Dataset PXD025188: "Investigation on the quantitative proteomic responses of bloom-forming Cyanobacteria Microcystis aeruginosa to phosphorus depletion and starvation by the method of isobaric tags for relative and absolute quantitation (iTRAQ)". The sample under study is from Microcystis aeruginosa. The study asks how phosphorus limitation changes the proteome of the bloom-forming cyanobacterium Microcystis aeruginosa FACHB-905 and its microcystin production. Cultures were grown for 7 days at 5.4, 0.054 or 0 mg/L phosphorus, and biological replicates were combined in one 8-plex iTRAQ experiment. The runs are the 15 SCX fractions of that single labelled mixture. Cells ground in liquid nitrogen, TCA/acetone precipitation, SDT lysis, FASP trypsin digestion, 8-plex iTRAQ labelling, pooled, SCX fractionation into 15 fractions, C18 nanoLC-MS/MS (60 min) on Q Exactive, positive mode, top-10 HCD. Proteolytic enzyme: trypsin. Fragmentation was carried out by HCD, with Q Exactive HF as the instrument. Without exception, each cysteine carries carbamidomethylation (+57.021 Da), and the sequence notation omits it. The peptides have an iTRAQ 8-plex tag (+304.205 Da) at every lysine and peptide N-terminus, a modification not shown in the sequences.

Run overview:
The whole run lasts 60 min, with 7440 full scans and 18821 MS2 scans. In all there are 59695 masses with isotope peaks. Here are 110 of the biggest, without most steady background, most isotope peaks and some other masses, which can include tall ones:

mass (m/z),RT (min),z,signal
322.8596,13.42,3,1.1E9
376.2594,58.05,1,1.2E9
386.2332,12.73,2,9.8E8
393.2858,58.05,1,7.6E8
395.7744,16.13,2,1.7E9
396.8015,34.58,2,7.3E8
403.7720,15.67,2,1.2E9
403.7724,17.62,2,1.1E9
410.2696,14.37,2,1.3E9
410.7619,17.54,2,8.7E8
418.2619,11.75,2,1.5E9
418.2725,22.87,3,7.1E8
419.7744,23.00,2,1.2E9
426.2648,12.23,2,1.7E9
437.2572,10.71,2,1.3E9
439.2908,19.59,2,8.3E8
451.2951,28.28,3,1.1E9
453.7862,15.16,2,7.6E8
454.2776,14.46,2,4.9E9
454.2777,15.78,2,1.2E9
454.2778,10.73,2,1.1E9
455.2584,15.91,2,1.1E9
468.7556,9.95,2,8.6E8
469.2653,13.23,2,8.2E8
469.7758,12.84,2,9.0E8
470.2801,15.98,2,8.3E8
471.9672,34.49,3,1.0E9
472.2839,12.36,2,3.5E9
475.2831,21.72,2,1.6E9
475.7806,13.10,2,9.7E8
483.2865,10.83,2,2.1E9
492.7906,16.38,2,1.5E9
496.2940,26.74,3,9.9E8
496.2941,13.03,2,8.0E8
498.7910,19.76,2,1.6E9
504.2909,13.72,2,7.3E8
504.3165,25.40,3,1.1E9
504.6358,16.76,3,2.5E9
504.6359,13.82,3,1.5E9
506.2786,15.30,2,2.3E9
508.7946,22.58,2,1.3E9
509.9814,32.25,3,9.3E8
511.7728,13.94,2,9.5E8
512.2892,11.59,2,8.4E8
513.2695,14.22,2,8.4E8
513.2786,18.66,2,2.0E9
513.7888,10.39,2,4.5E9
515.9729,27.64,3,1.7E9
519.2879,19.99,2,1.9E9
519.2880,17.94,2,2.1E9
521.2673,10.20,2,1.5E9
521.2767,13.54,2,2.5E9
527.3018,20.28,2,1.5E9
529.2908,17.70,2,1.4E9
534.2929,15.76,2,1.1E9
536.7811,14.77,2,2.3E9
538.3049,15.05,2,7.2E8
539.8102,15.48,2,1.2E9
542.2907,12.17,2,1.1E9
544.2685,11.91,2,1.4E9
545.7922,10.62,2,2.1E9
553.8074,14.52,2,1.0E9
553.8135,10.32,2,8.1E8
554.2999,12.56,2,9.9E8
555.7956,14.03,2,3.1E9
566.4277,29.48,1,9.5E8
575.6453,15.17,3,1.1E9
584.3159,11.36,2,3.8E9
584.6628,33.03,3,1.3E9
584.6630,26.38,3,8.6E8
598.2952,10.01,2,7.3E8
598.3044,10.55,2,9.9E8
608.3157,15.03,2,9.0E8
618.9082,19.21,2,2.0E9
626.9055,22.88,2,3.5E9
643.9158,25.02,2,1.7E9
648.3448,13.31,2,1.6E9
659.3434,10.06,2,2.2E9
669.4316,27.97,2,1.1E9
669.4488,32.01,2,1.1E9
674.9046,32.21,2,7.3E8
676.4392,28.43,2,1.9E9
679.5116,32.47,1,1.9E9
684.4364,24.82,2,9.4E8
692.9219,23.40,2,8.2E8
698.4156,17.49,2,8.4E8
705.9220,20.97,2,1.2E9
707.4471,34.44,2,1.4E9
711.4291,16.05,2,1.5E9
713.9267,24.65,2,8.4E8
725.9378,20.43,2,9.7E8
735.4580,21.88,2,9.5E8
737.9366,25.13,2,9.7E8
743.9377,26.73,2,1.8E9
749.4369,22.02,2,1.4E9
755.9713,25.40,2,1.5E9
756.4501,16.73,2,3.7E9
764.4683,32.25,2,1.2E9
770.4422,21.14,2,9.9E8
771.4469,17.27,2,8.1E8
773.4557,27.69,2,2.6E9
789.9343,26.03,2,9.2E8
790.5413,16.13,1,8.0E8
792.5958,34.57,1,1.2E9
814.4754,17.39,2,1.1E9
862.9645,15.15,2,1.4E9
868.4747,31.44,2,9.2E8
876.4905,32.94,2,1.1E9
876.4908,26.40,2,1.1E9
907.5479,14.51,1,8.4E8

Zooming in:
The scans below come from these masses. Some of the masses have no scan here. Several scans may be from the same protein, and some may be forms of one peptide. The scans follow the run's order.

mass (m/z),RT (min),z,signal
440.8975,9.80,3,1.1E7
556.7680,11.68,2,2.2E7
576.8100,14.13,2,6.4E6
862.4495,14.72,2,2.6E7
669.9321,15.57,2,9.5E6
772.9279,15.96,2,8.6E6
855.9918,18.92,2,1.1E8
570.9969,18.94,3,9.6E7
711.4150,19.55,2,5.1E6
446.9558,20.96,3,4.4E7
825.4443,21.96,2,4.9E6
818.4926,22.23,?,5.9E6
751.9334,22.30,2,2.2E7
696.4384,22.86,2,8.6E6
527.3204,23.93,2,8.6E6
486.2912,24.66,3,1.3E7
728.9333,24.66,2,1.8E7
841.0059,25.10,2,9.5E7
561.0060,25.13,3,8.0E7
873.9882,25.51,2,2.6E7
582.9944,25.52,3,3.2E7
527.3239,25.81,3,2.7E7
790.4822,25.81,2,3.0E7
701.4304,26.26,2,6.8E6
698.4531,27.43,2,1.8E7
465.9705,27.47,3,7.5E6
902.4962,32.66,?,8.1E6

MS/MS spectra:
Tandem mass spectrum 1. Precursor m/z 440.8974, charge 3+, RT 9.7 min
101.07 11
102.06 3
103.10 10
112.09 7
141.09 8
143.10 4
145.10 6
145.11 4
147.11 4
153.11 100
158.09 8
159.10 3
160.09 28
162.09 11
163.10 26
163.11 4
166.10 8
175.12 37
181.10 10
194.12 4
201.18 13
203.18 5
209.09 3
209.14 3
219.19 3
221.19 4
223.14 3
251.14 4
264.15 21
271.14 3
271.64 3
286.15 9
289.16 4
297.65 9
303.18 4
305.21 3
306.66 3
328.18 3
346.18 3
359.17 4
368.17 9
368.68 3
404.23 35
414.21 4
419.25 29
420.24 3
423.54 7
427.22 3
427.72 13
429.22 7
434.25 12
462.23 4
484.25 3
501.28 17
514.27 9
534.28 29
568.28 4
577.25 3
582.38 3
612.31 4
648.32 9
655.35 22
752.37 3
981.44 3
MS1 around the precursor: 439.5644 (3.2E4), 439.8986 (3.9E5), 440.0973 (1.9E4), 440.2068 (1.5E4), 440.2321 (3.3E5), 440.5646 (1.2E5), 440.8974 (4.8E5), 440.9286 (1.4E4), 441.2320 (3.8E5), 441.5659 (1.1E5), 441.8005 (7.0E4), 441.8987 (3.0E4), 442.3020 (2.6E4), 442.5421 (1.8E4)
Fragment matches: 175.12 = y1 +R; 303.18 = y2 +Q; 404.23 = y3 +T; 501.28 = y4 +P; 251.14 = y4^2+; 419.25 = b1 +N; 534.28 = b2 +D; 648.32 = b3 +N; 158.09 = y1-NH3; 286.15 = y2-NH3; 484.25 = y4-NH3; 655.35 = y6-H2O; 328.18 = y6-H2O^2+; 101.07 = imm Q; 112.09 = imm R-NH3
Hits:
* NDNATPTQR (0.95)
Source protein: Type II toxin-antitoxin system CcdA family antitoxin (MAE_39850, B0JQT8)

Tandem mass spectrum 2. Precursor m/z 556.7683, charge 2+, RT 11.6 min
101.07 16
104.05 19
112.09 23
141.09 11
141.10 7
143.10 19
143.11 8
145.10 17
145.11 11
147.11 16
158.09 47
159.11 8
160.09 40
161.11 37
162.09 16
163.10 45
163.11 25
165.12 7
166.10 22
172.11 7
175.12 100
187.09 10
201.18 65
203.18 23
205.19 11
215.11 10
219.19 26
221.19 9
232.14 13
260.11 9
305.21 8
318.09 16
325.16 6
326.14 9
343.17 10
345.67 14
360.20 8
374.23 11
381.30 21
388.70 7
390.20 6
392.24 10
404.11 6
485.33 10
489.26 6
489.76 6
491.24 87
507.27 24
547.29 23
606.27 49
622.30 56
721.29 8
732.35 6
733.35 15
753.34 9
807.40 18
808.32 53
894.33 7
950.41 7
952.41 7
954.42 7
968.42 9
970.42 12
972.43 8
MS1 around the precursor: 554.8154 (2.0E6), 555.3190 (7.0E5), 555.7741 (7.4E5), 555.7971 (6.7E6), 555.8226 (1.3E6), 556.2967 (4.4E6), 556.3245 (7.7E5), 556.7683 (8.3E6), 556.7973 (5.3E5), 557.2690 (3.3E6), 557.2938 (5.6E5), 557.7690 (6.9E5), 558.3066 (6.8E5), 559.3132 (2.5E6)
Fragment matches: 175.12 = y1 +R; 232.14 = y2 +G; 360.20 = y3 +Q; 491.24 = y4 +M; 606.27 = y5 +D; 721.29 = y6 +D; 392.24 = b1 +S; 507.27 = b2 +D; 622.30 = b3 +D; 753.34 = b4 +M; 158.09 = y1-NH3; 215.11 = y2-NH3; 343.17 = y3-NH3; 489.26 = b2-H2O; 101.07 = imm Q; 104.05 = imm M; 112.09 = imm R-NH3; 305.21 = whole tag
Hits:
* SDDMQGR (0.99)
Source protein: DNA-directed RNA polymerase subunit beta (rpoB, B0JGK6)

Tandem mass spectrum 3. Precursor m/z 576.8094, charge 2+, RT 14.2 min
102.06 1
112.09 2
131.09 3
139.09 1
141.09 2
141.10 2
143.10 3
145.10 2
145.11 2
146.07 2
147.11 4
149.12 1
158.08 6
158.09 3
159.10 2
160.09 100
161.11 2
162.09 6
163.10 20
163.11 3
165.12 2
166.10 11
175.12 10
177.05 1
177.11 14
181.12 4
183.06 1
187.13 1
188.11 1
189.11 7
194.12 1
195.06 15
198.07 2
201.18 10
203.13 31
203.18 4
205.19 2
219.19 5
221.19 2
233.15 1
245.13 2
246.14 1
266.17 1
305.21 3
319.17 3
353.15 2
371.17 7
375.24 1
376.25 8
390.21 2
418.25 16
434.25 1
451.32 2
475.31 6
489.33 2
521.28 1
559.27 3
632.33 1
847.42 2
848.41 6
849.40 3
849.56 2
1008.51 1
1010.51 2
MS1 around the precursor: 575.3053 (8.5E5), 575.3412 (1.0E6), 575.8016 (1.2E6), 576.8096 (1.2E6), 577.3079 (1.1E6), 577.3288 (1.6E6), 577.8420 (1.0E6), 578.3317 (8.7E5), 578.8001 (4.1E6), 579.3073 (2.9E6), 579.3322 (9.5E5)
Fragment matches: none made
Hits: no peptide assigned

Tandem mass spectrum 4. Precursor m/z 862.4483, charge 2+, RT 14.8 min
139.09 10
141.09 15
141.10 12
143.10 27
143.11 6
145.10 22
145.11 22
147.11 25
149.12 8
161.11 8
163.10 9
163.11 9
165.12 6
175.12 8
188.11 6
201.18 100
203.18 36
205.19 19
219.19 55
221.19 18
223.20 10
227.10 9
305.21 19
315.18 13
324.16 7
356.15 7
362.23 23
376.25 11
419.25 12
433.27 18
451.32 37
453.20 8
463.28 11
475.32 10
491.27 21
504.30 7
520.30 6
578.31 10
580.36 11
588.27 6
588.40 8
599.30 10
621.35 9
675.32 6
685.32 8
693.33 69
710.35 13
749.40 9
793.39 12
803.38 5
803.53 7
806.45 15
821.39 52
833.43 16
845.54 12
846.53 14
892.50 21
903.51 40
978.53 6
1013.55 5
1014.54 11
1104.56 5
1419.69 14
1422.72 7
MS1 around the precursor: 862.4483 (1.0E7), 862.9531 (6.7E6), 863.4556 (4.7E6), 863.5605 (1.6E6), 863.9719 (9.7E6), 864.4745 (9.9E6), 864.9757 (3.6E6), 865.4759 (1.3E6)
Fragment matches: 451.32 = y1 +K; 580.36 = y2 +E; 806.45 = y4 +PE; 903.51 = y5 +P; 362.23 = b1 +G; 491.27 = b2 +E; 578.31 = b3 +S; 693.33 = b4 +D; 821.39 = b5 +Q; 1013.55 = y6-H2O; 1014.54 = y6-NH3; 675.32 = b4-H2O; 803.38 = b5-H2O; 463.28 = a2; 793.39 = a5; 324.16 = internal-PPE; 356.15 = internal-PEE; 453.20 = internal-PPEE; 305.21 = whole tag
Hits:
* GESDQPPEEK (0.99)
Source protein: DNA-directed RNA polymerase subunit beta (rpoB, B0JGK6)

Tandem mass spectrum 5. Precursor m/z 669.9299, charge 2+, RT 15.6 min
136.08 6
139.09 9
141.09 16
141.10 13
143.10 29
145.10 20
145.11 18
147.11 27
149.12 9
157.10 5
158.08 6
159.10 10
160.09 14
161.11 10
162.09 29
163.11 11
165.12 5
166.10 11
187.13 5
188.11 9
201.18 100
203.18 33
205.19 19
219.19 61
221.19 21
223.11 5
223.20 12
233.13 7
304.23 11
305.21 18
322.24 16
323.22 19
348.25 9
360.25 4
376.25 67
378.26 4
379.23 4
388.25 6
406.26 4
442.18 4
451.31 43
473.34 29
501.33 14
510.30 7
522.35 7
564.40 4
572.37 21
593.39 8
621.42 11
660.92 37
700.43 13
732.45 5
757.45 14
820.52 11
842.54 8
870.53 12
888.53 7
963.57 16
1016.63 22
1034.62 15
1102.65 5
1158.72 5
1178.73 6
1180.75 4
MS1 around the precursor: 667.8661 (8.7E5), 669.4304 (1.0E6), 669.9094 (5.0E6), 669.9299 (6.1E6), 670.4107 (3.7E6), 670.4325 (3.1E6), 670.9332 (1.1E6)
Fragment matches: 451.31 = y1 +K; 564.40 = y2 +L; 621.42 = y3 +G; 820.52 = y5 +AQ; 406.26 = b1 +T; 888.53 = b6; 732.45 = y4-NH3; 501.33 = b2-H2O; 572.37 = b3-H2O; 700.43 = b4-H2O; 757.45 = b5-H2O; 870.53 = b6-H2O; 378.26 = a1; 660.92 = precursor-H2O^2+; 305.21 = whole tag
Hits:
* TLAQGLK (0.95)
Source protein: Cytochrome b6-f complex iron-sulfur subunit (petC, B0JXB7)

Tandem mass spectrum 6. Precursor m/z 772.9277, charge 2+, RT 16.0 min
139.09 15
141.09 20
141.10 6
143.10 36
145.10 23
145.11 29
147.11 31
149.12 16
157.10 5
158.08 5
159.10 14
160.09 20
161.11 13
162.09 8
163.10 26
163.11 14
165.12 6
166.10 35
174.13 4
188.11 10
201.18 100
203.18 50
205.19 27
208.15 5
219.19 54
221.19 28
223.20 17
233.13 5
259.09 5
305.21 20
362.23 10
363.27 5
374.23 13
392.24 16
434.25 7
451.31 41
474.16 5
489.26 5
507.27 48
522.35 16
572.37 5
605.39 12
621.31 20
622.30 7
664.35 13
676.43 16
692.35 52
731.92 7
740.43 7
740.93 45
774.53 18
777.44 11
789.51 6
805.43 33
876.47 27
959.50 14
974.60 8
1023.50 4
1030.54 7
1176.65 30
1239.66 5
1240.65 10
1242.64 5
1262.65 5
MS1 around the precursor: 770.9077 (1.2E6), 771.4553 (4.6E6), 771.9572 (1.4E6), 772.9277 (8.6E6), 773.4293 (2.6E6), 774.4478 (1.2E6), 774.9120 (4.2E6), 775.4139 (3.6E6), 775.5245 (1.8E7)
Fragment matches: 451.31 = y1 +K; 522.35 = y2 +A; 740.43 = y4 +AM[Oxidation]; 392.24 = b1 +S; 507.27 = b2 +D; 621.31 = b3 +N; 692.35 = b4 +A; 805.43 = b5 +I; 876.47 = b6 +A; 1023.50 = b7 +M[Oxidation]; 605.39 = y3-CH4SO; 676.43 = y4-CH4SO; 789.51 = y5-CH4SO; 489.26 = b2-H2O; 959.50 = b7-CH4SO; 1030.54 = b8-CH4SO; 664.35 = a4; 777.44 = a5; 740.93 = precursor-CH4SO^2+; 305.21 = whole tag
Hits:
* SDNAIAM[Oxidation]AK (0.99)
Source protein: 2,3-bisphosphoglycerate-independent phosphoglycerate mutase (gpmI, B0JLN5)

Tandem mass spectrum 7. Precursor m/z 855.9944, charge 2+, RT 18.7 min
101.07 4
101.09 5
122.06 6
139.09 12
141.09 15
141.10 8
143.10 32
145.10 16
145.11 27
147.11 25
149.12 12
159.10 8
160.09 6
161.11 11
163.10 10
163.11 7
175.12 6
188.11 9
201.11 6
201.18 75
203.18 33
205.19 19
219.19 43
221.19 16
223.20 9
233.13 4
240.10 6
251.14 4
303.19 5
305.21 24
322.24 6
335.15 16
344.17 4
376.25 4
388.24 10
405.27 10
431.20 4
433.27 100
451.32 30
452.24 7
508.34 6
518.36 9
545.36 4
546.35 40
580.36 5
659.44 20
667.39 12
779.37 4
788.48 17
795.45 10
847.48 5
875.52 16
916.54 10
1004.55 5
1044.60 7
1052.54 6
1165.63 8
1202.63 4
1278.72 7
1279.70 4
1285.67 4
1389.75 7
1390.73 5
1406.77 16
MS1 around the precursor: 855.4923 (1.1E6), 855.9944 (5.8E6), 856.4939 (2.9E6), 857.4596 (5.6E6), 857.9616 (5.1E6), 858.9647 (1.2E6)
Fragment matches: 451.32 = y1 +K; 580.36 = y2 +E; 667.39 = y3 +S; 795.45 = y4 +Q; 1052.54 = y6 +EQ; 1165.63 = y7 +I; 1278.72 = y8 +I; 433.27 = b1 +Q; 546.35 = b2 +I; 659.44 = b3 +I; 788.48 = b4 +E; 916.54 = b5 +Q; 1044.60 = b6 +Q; 405.27 = a1; 518.36 = a2; 847.48 = precursor-NH3^2+; 101.07 = imm Q; 305.21 = whole tag
Hits:
* QIIEQQSEK (0.99)
Source protein: NAD(P)H-quinone oxidoreductase subunit K (ndhK, B0JSV5)

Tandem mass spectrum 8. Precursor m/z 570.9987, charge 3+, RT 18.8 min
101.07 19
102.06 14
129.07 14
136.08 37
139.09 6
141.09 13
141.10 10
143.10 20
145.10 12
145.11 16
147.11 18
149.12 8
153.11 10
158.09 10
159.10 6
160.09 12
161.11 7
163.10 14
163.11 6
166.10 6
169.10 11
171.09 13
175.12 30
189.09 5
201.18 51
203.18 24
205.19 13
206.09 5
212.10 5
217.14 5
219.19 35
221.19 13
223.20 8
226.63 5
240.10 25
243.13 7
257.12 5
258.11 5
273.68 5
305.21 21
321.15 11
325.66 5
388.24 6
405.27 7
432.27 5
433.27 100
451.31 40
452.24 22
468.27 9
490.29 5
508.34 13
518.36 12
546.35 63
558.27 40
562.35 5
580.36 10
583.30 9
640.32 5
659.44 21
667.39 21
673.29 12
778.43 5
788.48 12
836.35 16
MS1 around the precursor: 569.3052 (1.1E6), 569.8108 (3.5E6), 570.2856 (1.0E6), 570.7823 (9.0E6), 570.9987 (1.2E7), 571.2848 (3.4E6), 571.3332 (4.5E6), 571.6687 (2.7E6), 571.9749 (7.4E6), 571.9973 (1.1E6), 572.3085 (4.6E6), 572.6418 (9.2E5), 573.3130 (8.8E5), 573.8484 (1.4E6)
Same neutral mass as scan 7, in a different charge state and at about the same time. Shared peaks include scan 7's b1, b2, b3, b4, y1, y2 and y3.
Fragment matches: 451.31 = y1 +K; 580.36 = y2 +E; 667.39 = y3 +S; 433.27 = b1 +Q; 546.35 = b2 +I; 659.44 = b3 +I; 788.48 = b4 +E; 562.35 = y2-H2O; 778.43 = y4-NH3; 405.27 = a1; 518.36 = a2; 101.07 = imm Q; 102.06 = imm E; 305.21 = whole tag
Hits:
* QIIEQQSEK (0.99)
Source protein: NAD(P)H-quinone oxidoreductase subunit K (ndhK, B0JSV5)

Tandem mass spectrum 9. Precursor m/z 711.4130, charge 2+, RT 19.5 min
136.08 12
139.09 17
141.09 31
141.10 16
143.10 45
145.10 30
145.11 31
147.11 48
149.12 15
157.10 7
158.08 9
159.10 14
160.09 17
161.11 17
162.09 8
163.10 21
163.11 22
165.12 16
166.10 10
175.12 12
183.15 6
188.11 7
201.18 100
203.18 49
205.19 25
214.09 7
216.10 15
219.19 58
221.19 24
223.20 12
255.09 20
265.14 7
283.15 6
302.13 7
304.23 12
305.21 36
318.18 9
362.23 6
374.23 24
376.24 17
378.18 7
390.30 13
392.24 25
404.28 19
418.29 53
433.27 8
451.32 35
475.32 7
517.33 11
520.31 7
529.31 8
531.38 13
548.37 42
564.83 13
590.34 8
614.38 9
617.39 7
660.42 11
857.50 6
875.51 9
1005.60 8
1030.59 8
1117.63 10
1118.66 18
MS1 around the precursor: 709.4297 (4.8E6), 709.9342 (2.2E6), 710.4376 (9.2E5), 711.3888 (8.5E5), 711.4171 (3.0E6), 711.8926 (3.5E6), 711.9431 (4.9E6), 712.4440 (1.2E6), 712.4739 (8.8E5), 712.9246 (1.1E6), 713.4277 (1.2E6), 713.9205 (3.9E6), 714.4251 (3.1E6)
Fragment matches: 451.32 = y1 +K; 614.38 = y2 +Y; 1030.59 = y6; 392.24 = b1 +S; 136.08 = imm Y
Hits:
* SPGVYYK (0.85)
Source protein: DNA-directed RNA polymerase subunit beta (rpoB, B0JGK6)

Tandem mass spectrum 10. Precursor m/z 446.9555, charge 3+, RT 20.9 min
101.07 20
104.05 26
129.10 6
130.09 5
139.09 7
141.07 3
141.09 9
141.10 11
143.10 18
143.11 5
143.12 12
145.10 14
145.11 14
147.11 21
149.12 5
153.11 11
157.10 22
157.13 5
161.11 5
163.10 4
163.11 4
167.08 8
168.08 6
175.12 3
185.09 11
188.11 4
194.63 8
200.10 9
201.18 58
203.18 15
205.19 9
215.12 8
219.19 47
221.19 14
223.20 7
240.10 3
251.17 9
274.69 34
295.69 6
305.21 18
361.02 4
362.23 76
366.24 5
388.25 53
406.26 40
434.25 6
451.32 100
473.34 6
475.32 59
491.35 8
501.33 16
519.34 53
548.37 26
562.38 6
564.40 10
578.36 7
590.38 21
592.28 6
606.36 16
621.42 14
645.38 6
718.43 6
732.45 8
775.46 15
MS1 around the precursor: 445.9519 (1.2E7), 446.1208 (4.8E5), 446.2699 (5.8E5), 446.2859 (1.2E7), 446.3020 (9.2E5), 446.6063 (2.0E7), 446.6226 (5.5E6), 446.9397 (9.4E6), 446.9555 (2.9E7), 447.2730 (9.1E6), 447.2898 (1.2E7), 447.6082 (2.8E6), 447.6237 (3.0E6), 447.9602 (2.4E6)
The same neutral mass as scan 5, in a different charge state, but 5 min later. The peaks in common include scan 5's b1, y1, y2 and y3.
Fragment matches: 451.32 = y1 +K; 564.40 = y2 +L; 621.42 = y3 +G; 406.26 = b1 +T; 519.34 = b2 +L; 590.38 = b3 +A; 718.43 = b4 +Q; 775.46 = b5 +G; 732.45 = y4-NH3; 501.33 = b2-H2O; 491.35 = a2; 562.38 = a3; 101.07 = imm Q; 305.21 = whole tag
Hits:
* TLAQGLK (0.99)
Source protein: Cytochrome b6-f complex iron-sulfur subunit (petC, B0JXB7)

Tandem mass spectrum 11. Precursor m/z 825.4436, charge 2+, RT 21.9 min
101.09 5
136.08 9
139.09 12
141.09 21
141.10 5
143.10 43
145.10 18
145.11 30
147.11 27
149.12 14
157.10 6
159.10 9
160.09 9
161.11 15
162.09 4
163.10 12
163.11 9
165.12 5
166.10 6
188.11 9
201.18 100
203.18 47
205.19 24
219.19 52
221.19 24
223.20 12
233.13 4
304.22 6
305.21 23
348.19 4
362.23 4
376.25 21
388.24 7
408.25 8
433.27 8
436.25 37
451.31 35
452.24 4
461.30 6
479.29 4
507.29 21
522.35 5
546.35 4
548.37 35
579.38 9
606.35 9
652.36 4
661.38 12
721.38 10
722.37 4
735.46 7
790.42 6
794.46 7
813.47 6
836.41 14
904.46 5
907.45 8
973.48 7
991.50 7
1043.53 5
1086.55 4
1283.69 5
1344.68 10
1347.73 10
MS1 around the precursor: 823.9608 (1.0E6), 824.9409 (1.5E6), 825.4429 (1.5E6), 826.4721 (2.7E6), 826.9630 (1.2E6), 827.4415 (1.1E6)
Fragment matches: 451.31 = y1 +K; 522.35 = y2 +A; 579.38 = y3 +G; 813.47 = y5 +AY; 1043.53 = y7 +DD; 436.25 = b1 +M; 507.29 = b2 +A; 606.35 = b3 +V; 721.38 = b4 +D; 836.41 = b5 +D; 907.45 = b6 +A; 408.25 = a1; 479.29 = a2; 136.08 = imm Y; 305.21 = whole tag
Hits:
* MAVDDAYGAK picked at isotope +1 (0.99)
Source protein: 3-isopropylmalate dehydrogenase (leuB, B0JV45)

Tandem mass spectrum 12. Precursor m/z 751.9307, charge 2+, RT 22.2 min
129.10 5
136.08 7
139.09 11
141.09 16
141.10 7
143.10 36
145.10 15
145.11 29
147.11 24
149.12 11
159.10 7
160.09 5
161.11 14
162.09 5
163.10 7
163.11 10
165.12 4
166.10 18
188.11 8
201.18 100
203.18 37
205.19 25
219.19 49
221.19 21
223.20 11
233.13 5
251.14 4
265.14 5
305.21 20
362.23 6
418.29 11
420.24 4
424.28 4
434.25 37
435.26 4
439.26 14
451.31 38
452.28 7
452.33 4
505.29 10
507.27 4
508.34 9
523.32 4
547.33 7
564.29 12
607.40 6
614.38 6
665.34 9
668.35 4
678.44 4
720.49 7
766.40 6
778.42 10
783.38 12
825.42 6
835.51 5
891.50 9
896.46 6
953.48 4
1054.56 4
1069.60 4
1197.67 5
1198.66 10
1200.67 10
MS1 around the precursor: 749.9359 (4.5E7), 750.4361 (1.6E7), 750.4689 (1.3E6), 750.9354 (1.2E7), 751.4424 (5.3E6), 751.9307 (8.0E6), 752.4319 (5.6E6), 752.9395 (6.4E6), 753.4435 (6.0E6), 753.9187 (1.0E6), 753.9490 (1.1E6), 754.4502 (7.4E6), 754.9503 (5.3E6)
Fragment matches: 451.31 = y1 +K; 508.34 = y2 +G; 607.40 = y3 +V; 720.49 = y4 +L; 835.51 = y5 +N[Deamidated]; 1069.60 = y7 +AY; 434.25 = b1 +E; 505.29 = b2 +A; 668.35 = b3 +Y; 783.38 = b4 +N[Deamidated]; 896.46 = b5 +L; 136.08 = imm Y; 305.21 = whole tag
Hits:
* EAYN[Deamidated]LVGK (0.99)
Source protein: Argininosuccinate lyase (argH, B0JXI2)

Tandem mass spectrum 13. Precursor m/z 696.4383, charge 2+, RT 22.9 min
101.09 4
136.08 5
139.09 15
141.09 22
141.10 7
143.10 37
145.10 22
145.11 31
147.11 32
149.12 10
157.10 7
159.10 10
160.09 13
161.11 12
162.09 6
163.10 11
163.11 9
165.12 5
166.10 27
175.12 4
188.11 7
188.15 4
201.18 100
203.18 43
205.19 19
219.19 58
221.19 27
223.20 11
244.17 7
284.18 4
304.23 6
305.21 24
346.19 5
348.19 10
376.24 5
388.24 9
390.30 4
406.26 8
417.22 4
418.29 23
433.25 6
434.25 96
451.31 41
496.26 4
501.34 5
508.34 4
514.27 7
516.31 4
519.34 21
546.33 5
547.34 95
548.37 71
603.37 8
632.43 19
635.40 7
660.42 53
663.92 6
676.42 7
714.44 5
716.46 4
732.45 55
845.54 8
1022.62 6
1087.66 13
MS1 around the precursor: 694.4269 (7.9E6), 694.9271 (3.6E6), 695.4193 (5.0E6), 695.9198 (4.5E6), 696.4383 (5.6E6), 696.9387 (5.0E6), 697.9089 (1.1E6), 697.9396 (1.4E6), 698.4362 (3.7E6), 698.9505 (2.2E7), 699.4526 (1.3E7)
Fragment matches: 451.31 = y1 +K; 548.37 = y2 +P; 635.40 = y3 +S; 732.45 = y4 +P; 845.54 = y5 +I; 434.25 = b1 +E; 547.34 = b2 +L; 660.42 = b3 +I; 714.44 = y4-H2O; 406.26 = a1; 519.34 = a2; 632.43 = a3; 305.21 = whole tag
Hits:
* ELIPSPK (0.90)
Source protein: 2,3-bisphosphoglycerate-independent phosphoglycerate mutase (gpmI, B0JLN5)

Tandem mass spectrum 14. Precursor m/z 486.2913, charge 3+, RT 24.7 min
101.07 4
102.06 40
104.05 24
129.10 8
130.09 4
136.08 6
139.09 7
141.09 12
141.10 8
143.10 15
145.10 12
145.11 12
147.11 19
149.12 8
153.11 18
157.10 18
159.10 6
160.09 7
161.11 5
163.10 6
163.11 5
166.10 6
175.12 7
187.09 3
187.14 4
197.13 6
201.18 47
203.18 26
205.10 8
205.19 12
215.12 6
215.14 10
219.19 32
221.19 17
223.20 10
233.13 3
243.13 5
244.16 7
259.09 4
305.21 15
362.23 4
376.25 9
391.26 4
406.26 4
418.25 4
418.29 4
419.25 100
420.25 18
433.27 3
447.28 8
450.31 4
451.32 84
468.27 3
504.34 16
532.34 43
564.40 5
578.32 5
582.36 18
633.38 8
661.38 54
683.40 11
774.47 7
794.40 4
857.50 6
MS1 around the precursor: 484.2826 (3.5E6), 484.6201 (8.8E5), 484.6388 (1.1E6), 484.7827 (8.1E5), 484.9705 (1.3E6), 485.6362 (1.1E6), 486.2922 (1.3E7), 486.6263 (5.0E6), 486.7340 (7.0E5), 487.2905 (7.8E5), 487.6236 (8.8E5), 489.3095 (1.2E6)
Fragment matches: 451.32 = y1 +K; 582.36 = y2 +M; 683.40 = y3 +T; 419.25 = b1 +N; 532.34 = b2 +I; 661.38 = b3 +E; 774.47 = b4 +L; 857.50 = b5-H2O; 391.26 = a1; 504.34 = a2; 633.38 = a3; 187.14 = internal-LT-CO; 197.13 = internal-LT-H2O; 215.14 = internal-LT; 243.13 = internal-IE; 102.06 = imm E; 104.05 = imm M; 305.21 = whole tag
Hits:
* NIELTMK (0.99)
Source protein: Two-component response regulator OmpR subfamily (MAE_15900, B0JV78)

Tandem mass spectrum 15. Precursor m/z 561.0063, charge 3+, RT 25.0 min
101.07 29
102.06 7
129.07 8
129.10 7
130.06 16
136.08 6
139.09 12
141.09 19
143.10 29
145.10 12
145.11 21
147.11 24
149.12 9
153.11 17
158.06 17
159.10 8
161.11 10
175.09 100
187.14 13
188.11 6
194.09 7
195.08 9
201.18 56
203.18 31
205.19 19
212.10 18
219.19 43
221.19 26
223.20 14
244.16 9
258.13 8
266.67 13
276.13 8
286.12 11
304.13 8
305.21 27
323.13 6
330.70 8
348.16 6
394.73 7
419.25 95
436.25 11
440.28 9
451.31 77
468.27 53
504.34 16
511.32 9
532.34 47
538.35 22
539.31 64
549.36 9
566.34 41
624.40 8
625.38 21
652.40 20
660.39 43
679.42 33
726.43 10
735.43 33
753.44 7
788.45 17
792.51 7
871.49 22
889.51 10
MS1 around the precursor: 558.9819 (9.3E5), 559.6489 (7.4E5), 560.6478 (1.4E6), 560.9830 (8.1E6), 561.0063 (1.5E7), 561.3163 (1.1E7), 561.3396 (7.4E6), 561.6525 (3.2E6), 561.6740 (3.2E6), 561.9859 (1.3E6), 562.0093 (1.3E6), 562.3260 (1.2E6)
Fragment matches: 451.31 = y1 +K; 419.25 = b1 +N; 532.34 = b2 +I; 889.51 = b5 +IED; 660.39 = y3-NH3; 330.70 = y3-NH3^2+; 871.49 = b5-H2O; 504.34 = a2; 102.06 = imm E
Hits:
* NIIEDLPEK picked at isotope +2 (0.85)
Source protein: SNF2 helicase homolog (MAE_02360, B0JM41)

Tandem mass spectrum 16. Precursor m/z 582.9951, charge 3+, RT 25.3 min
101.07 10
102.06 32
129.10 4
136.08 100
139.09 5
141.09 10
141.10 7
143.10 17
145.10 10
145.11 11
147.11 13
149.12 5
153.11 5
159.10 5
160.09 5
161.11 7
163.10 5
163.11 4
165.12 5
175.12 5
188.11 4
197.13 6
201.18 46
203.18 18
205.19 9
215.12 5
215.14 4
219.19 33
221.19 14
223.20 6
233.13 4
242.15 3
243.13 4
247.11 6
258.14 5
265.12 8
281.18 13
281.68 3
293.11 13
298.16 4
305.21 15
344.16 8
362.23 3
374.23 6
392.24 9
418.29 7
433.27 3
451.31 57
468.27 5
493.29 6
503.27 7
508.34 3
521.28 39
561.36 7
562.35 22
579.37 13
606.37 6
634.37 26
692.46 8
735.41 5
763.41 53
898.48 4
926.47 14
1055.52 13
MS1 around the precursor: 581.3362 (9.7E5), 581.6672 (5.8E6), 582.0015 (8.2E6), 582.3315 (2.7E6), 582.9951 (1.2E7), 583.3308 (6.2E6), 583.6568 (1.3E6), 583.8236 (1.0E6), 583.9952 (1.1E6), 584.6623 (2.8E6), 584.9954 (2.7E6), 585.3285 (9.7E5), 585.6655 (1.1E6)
Fragment matches: 451.31 = y1 +K; 579.37 = y2 +Q; 692.46 = y3 +I; 392.24 = b1 +S; 521.28 = b2 +E; 634.37 = b3 +I; 763.41 = b4 +E; 926.47 = b5 +Y; 1055.52 = b6 +E; 561.36 = y2-H2O; 562.35 = y2-NH3; 503.27 = b2-H2O; 493.29 = a2; 606.37 = a3; 898.48 = a5; 215.14 = internal-EI-CO; 242.15 = internal-IQ; 243.13 = internal-EI; 265.12 = internal-EY-CO; 293.11 = internal-EY; 101.07 = imm Q; 102.06 = imm E; 136.08 = imm Y; 305.21 = whole tag
Hits:
* SEIEYEIQK (0.99)
Source protein: DNA-directed RNA polymerase subunit beta (rpoB, B0JGK6)

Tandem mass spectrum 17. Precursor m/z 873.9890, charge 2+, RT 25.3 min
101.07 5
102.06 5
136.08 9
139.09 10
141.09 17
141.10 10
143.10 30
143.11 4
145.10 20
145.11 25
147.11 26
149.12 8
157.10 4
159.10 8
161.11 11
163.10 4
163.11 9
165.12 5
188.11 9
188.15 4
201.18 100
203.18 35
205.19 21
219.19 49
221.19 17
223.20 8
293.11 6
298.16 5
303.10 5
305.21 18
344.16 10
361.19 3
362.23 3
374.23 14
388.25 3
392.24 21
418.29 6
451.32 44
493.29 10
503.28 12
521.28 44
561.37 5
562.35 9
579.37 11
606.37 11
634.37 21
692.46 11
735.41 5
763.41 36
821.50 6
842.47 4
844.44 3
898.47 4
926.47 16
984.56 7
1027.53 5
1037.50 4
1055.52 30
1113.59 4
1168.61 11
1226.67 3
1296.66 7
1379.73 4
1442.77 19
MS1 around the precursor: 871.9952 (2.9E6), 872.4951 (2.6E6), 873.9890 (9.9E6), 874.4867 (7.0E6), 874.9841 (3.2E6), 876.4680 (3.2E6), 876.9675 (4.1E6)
The same neutral mass as scan 16, in a different charge state and at about the same time. The peaks in common include scan 16's b2, b3, b4, b5, b6, y1, y2 and y3.
Fragment matches: 451.32 = y1 +K; 579.37 = y2 +Q; 692.46 = y3 +I; 821.50 = y4 +E; 984.56 = y5 +Y; 1113.59 = y6 +E; 1226.67 = y7 +I; 392.24 = b1 +S; 521.28 = b2 +E; 634.37 = b3 +I; 763.41 = b4 +E; 926.47 = b5 +Y; 1055.52 = b6 +E; 1168.61 = b7 +I; 1296.66 = b8 +Q; 562.35 = y2-NH3; 503.28 = b2-H2O; 1037.50 = b6-H2O; 493.29 = a2; 606.37 = a3; 735.41 = a4; 898.47 = a5; 1027.53 = a6; 101.07 = imm Q; 102.06 = imm E; 136.08 = imm Y; 305.21 = whole tag
Hits:
* SEIEYEIQK (0.99)
Source protein: DNA-directed RNA polymerase subunit beta (rpoB, B0JGK6)

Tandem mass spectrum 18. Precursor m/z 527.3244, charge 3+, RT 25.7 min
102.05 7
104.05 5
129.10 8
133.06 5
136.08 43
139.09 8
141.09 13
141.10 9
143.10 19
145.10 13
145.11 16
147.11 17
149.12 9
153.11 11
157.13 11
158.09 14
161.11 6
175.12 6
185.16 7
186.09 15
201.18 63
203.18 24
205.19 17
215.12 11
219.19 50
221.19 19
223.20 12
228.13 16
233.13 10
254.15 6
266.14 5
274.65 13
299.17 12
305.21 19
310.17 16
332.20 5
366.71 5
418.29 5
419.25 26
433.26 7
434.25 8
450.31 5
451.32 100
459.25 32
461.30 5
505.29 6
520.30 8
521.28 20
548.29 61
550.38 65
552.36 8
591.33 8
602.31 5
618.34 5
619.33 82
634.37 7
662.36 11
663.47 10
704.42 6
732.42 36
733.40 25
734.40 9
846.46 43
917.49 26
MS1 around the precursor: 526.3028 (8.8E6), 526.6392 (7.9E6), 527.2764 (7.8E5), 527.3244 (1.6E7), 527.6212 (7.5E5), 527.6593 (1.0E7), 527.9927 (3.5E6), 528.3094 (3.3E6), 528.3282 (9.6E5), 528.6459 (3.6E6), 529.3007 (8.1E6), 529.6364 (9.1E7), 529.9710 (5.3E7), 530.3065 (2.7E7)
Fragment matches: 451.32 = y1 +K; 550.38 = y2 +V; 663.47 = y3 +I; 419.25 = b1 +N; 548.29 = b2 +E; 619.33 = b3 +A; 732.42 = b4 +L; 846.46 = b5 +N; 917.49 = b6 +A; 602.31 = b3-NH3; 520.30 = a2; 591.33 = a3; 704.42 = a4; 158.09 = internal-NA-CO; 186.09 = internal-NA; 228.13 = internal-LN; 299.17 = internal-ALN; 102.05 = imm E; 305.21 = whole tag
Hits:
* NEALNAIVK (0.99)
Source protein: DNA-directed RNA polymerase subunit beta (rpoB, B0JGK6)

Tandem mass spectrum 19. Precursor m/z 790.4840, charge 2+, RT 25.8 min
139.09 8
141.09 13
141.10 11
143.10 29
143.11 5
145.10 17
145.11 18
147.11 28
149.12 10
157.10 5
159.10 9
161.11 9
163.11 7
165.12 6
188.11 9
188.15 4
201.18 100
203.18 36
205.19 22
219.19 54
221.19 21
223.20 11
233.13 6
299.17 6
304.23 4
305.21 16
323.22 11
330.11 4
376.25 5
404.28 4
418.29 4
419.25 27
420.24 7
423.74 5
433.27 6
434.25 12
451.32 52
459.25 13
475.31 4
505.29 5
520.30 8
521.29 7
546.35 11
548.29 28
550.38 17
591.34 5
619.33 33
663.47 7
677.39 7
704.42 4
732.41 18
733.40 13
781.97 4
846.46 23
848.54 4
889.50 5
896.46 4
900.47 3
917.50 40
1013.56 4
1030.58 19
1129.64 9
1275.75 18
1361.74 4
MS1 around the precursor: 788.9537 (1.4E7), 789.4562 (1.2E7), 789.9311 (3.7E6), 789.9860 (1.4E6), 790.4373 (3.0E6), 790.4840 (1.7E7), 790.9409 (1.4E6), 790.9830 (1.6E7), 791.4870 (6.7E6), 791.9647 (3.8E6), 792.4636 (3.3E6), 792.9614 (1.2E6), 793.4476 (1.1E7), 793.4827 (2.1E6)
Same neutral mass as scan 18, in a different charge state and at about the same time. The peaks in common include that scan's b2, b3, b4, b5, b6, y1, y2 and y3.
Fragment matches: 451.32 = y1 +K; 550.38 = y2 +V; 663.47 = y3 +I; 848.54 = y5 +NA; 419.25 = b1 +N; 548.29 = b2 +E; 619.33 = b3 +A; 732.41 = b4 +L; 846.46 = b5 +N; 917.50 = b6 +A; 1030.58 = b7 +I; 1129.64 = b8 +V; 900.47 = b6-NH3; 1013.56 = b7-NH3; 520.30 = a2; 591.34 = a3; 704.42 = a4; 889.50 = a6; 781.97 = precursor-NH3^2+; 299.17 = internal-ALN; 305.21 = whole tag
Hits:
* NEALNAIVK (0.99)
Source protein: DNA-directed RNA polymerase subunit beta (rpoB, B0JGK6)

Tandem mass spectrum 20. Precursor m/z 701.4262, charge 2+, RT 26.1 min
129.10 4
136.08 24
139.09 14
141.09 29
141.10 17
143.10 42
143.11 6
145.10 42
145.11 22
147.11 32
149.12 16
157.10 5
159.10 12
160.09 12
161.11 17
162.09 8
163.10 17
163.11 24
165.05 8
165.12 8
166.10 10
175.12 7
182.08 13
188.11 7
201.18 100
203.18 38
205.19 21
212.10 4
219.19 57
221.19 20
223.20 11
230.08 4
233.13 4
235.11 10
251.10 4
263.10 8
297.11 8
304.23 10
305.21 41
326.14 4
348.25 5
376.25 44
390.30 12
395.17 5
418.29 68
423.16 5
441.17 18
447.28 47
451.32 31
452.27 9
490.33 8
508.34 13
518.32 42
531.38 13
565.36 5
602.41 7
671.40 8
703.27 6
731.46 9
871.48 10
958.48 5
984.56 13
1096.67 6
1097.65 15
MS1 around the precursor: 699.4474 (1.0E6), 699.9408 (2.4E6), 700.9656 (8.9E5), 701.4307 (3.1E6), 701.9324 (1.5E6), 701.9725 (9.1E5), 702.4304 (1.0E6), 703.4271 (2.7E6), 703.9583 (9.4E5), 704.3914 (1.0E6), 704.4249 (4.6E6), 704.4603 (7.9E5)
Fragment matches: 451.32 = y1 +K; 508.34 = y2 +G; 671.40 = y3 +Y; 871.48 = y5 +AE; 984.56 = y6 +I; 418.29 = b1 +L; 531.38 = b2 +I; 602.41 = b3 +A; 731.46 = b4 +E; 490.33 = y2-H2O; 390.30 = a1; 136.08 = imm Y; 305.21 = whole tag
Hits:
* LIAEYGK (0.99)
Source protein: Probable glycosyl transferase (MAE_59160, B0JJ30)

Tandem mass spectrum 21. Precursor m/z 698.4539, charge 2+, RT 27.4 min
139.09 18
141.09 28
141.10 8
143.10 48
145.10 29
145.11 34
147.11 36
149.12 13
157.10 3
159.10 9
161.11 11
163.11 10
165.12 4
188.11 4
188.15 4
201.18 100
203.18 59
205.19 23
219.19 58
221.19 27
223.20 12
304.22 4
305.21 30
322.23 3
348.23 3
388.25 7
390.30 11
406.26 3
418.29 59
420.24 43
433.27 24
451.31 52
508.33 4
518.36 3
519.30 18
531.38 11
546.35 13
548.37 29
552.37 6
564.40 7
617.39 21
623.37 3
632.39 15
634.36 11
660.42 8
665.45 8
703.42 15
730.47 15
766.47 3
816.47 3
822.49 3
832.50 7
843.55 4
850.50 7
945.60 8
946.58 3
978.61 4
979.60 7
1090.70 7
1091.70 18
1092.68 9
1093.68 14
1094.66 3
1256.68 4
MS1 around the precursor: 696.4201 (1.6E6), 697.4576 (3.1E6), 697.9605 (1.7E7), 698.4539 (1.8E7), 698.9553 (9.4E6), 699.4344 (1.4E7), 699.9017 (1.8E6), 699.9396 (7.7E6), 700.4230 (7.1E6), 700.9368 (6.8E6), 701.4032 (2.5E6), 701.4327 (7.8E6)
Fragment matches: 451.31 = y1 +K; 564.40 = y2 +L; 665.45 = y3 +T; 433.27 = y5^2+ +AE; 978.61 = y6 +L; 418.29 = b1 +L; 531.38 = b2 +L; 832.50 = b5 +AET; 945.60 = b6 +L; 390.30 = a1; 305.21 = whole tag
Hits:
* LLAETLK (0.30)
* IIETAIK (0.30)
Source protein: Prohibitin (MAE_49860, B0JWS1), if the peptide is right

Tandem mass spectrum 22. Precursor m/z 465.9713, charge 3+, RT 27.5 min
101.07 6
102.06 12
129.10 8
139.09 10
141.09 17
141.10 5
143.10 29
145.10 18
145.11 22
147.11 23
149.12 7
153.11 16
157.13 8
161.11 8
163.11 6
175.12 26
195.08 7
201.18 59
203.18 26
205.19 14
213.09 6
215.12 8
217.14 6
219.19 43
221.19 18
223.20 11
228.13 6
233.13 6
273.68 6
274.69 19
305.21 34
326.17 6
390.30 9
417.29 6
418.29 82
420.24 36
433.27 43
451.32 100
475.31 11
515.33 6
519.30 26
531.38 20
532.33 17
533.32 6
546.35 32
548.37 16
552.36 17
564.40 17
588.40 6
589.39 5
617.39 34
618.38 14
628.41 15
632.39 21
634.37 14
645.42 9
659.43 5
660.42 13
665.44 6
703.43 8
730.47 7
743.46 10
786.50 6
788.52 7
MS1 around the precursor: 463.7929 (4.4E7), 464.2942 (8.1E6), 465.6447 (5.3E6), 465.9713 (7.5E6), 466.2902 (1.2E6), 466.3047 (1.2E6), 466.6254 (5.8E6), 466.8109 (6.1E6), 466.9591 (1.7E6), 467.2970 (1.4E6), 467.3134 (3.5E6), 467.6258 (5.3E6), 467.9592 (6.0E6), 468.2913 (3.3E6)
Fragment matches: 451.32 = y1 +K; 564.40 = y2 +I; 433.27 = y5^2+ +ETA; 418.29 = b1 +I; 531.38 = b2 +I; 660.42 = b3 +E; 743.46 = b4-H2O; 390.30 = a1; 102.06 = imm E; 305.21 = whole tag
Hits:
* IIETAIK (0.90)
* LLAETLK (0.05)
Source protein: Type II toxin-antitoxin system CcdA family antitoxin (MAE_39850, B0JQT8)

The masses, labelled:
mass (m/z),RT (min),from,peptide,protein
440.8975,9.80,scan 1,NDNATPTQR,Type II toxin-antitoxin system CcdA family antitoxin (B0JQT8)
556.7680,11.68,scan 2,SDDMQGR,rpoB
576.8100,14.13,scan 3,unassigned,-
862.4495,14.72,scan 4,GESDQPPEEK,rpoB
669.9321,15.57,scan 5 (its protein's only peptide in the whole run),TLAQGLK,petC (rests on one peptide)
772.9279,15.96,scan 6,SDNAIAM[Oxidation]AK,gpmI
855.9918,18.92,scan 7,QIIEQQSEK,ndhK
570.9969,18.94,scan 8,QIIEQQSEK,ndhK
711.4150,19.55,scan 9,SPGVYYK,rpoB
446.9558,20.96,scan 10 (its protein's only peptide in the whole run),TLAQGLK,petC (rests on one peptide)
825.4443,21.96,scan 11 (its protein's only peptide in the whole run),MAVDDAYGAK picked at isotope +1,leuB (rests on one peptide)
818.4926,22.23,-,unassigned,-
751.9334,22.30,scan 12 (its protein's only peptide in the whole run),EAYN[Deamidated]LVGK,argH (rests on one peptide)
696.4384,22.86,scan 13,ELIPSPK,gpmI
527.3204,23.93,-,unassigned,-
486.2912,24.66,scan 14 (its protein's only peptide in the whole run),NIELTMK,Two-component response regulator OmpR subfamily (B0JV78) (rests on one peptide)
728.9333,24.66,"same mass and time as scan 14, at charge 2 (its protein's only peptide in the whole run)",NIELTMK,Two-component response regulator OmpR subfamily (B0JV78) (rests on one peptide)
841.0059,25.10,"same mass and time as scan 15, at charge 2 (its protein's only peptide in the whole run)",NIIEDLPEK picked at isotope +2,SNF2 helicase homolog (B0JM41) (rests on one peptide)
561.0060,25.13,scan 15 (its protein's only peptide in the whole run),NIIEDLPEK picked at isotope +2,SNF2 helicase homolog (B0JM41) (rests on one peptide)
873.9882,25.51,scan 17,SEIEYEIQK,rpoB
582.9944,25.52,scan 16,SEIEYEIQK,rpoB
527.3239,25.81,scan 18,NEALNAIVK,rpoB
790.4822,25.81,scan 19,NEALNAIVK,rpoB
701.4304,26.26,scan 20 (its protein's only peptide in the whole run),LIAEYGK,Probable glycosyl transferase (B0JJ30) (rests on one peptide)
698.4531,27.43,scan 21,LLAETLK (only a guess),"Prohibitin (B0JWS1), if the peptide is right"
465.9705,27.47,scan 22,IIETAIK,Type II toxin-antitoxin system CcdA family antitoxin (B0JQT8)
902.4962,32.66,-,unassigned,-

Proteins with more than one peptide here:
- Scans 1 and 22: 2 peptides of Type II toxin-antitoxin system CcdA family antitoxin (MAE_39850, B0JQT8). These scans cover residues 2-10 and 39-45 of its 76 residues.
- Scans 2, 4, 9, 16, 17, 18 and 19: 5 peptides of DNA-directed RNA polymerase subunit beta (rpoB, B0JGK6). These scans cover residues 134-140, 611-619, 755-764 and 1020-1035 of its 1111 residues.
- Scans 6 and 13: 2 peptides of 2,3-bisphosphoglycerate-independent phosphoglycerate mutase (gpmI, B0JLN5). These scans cover residues 24-32 and 353-359 of its 532 residues.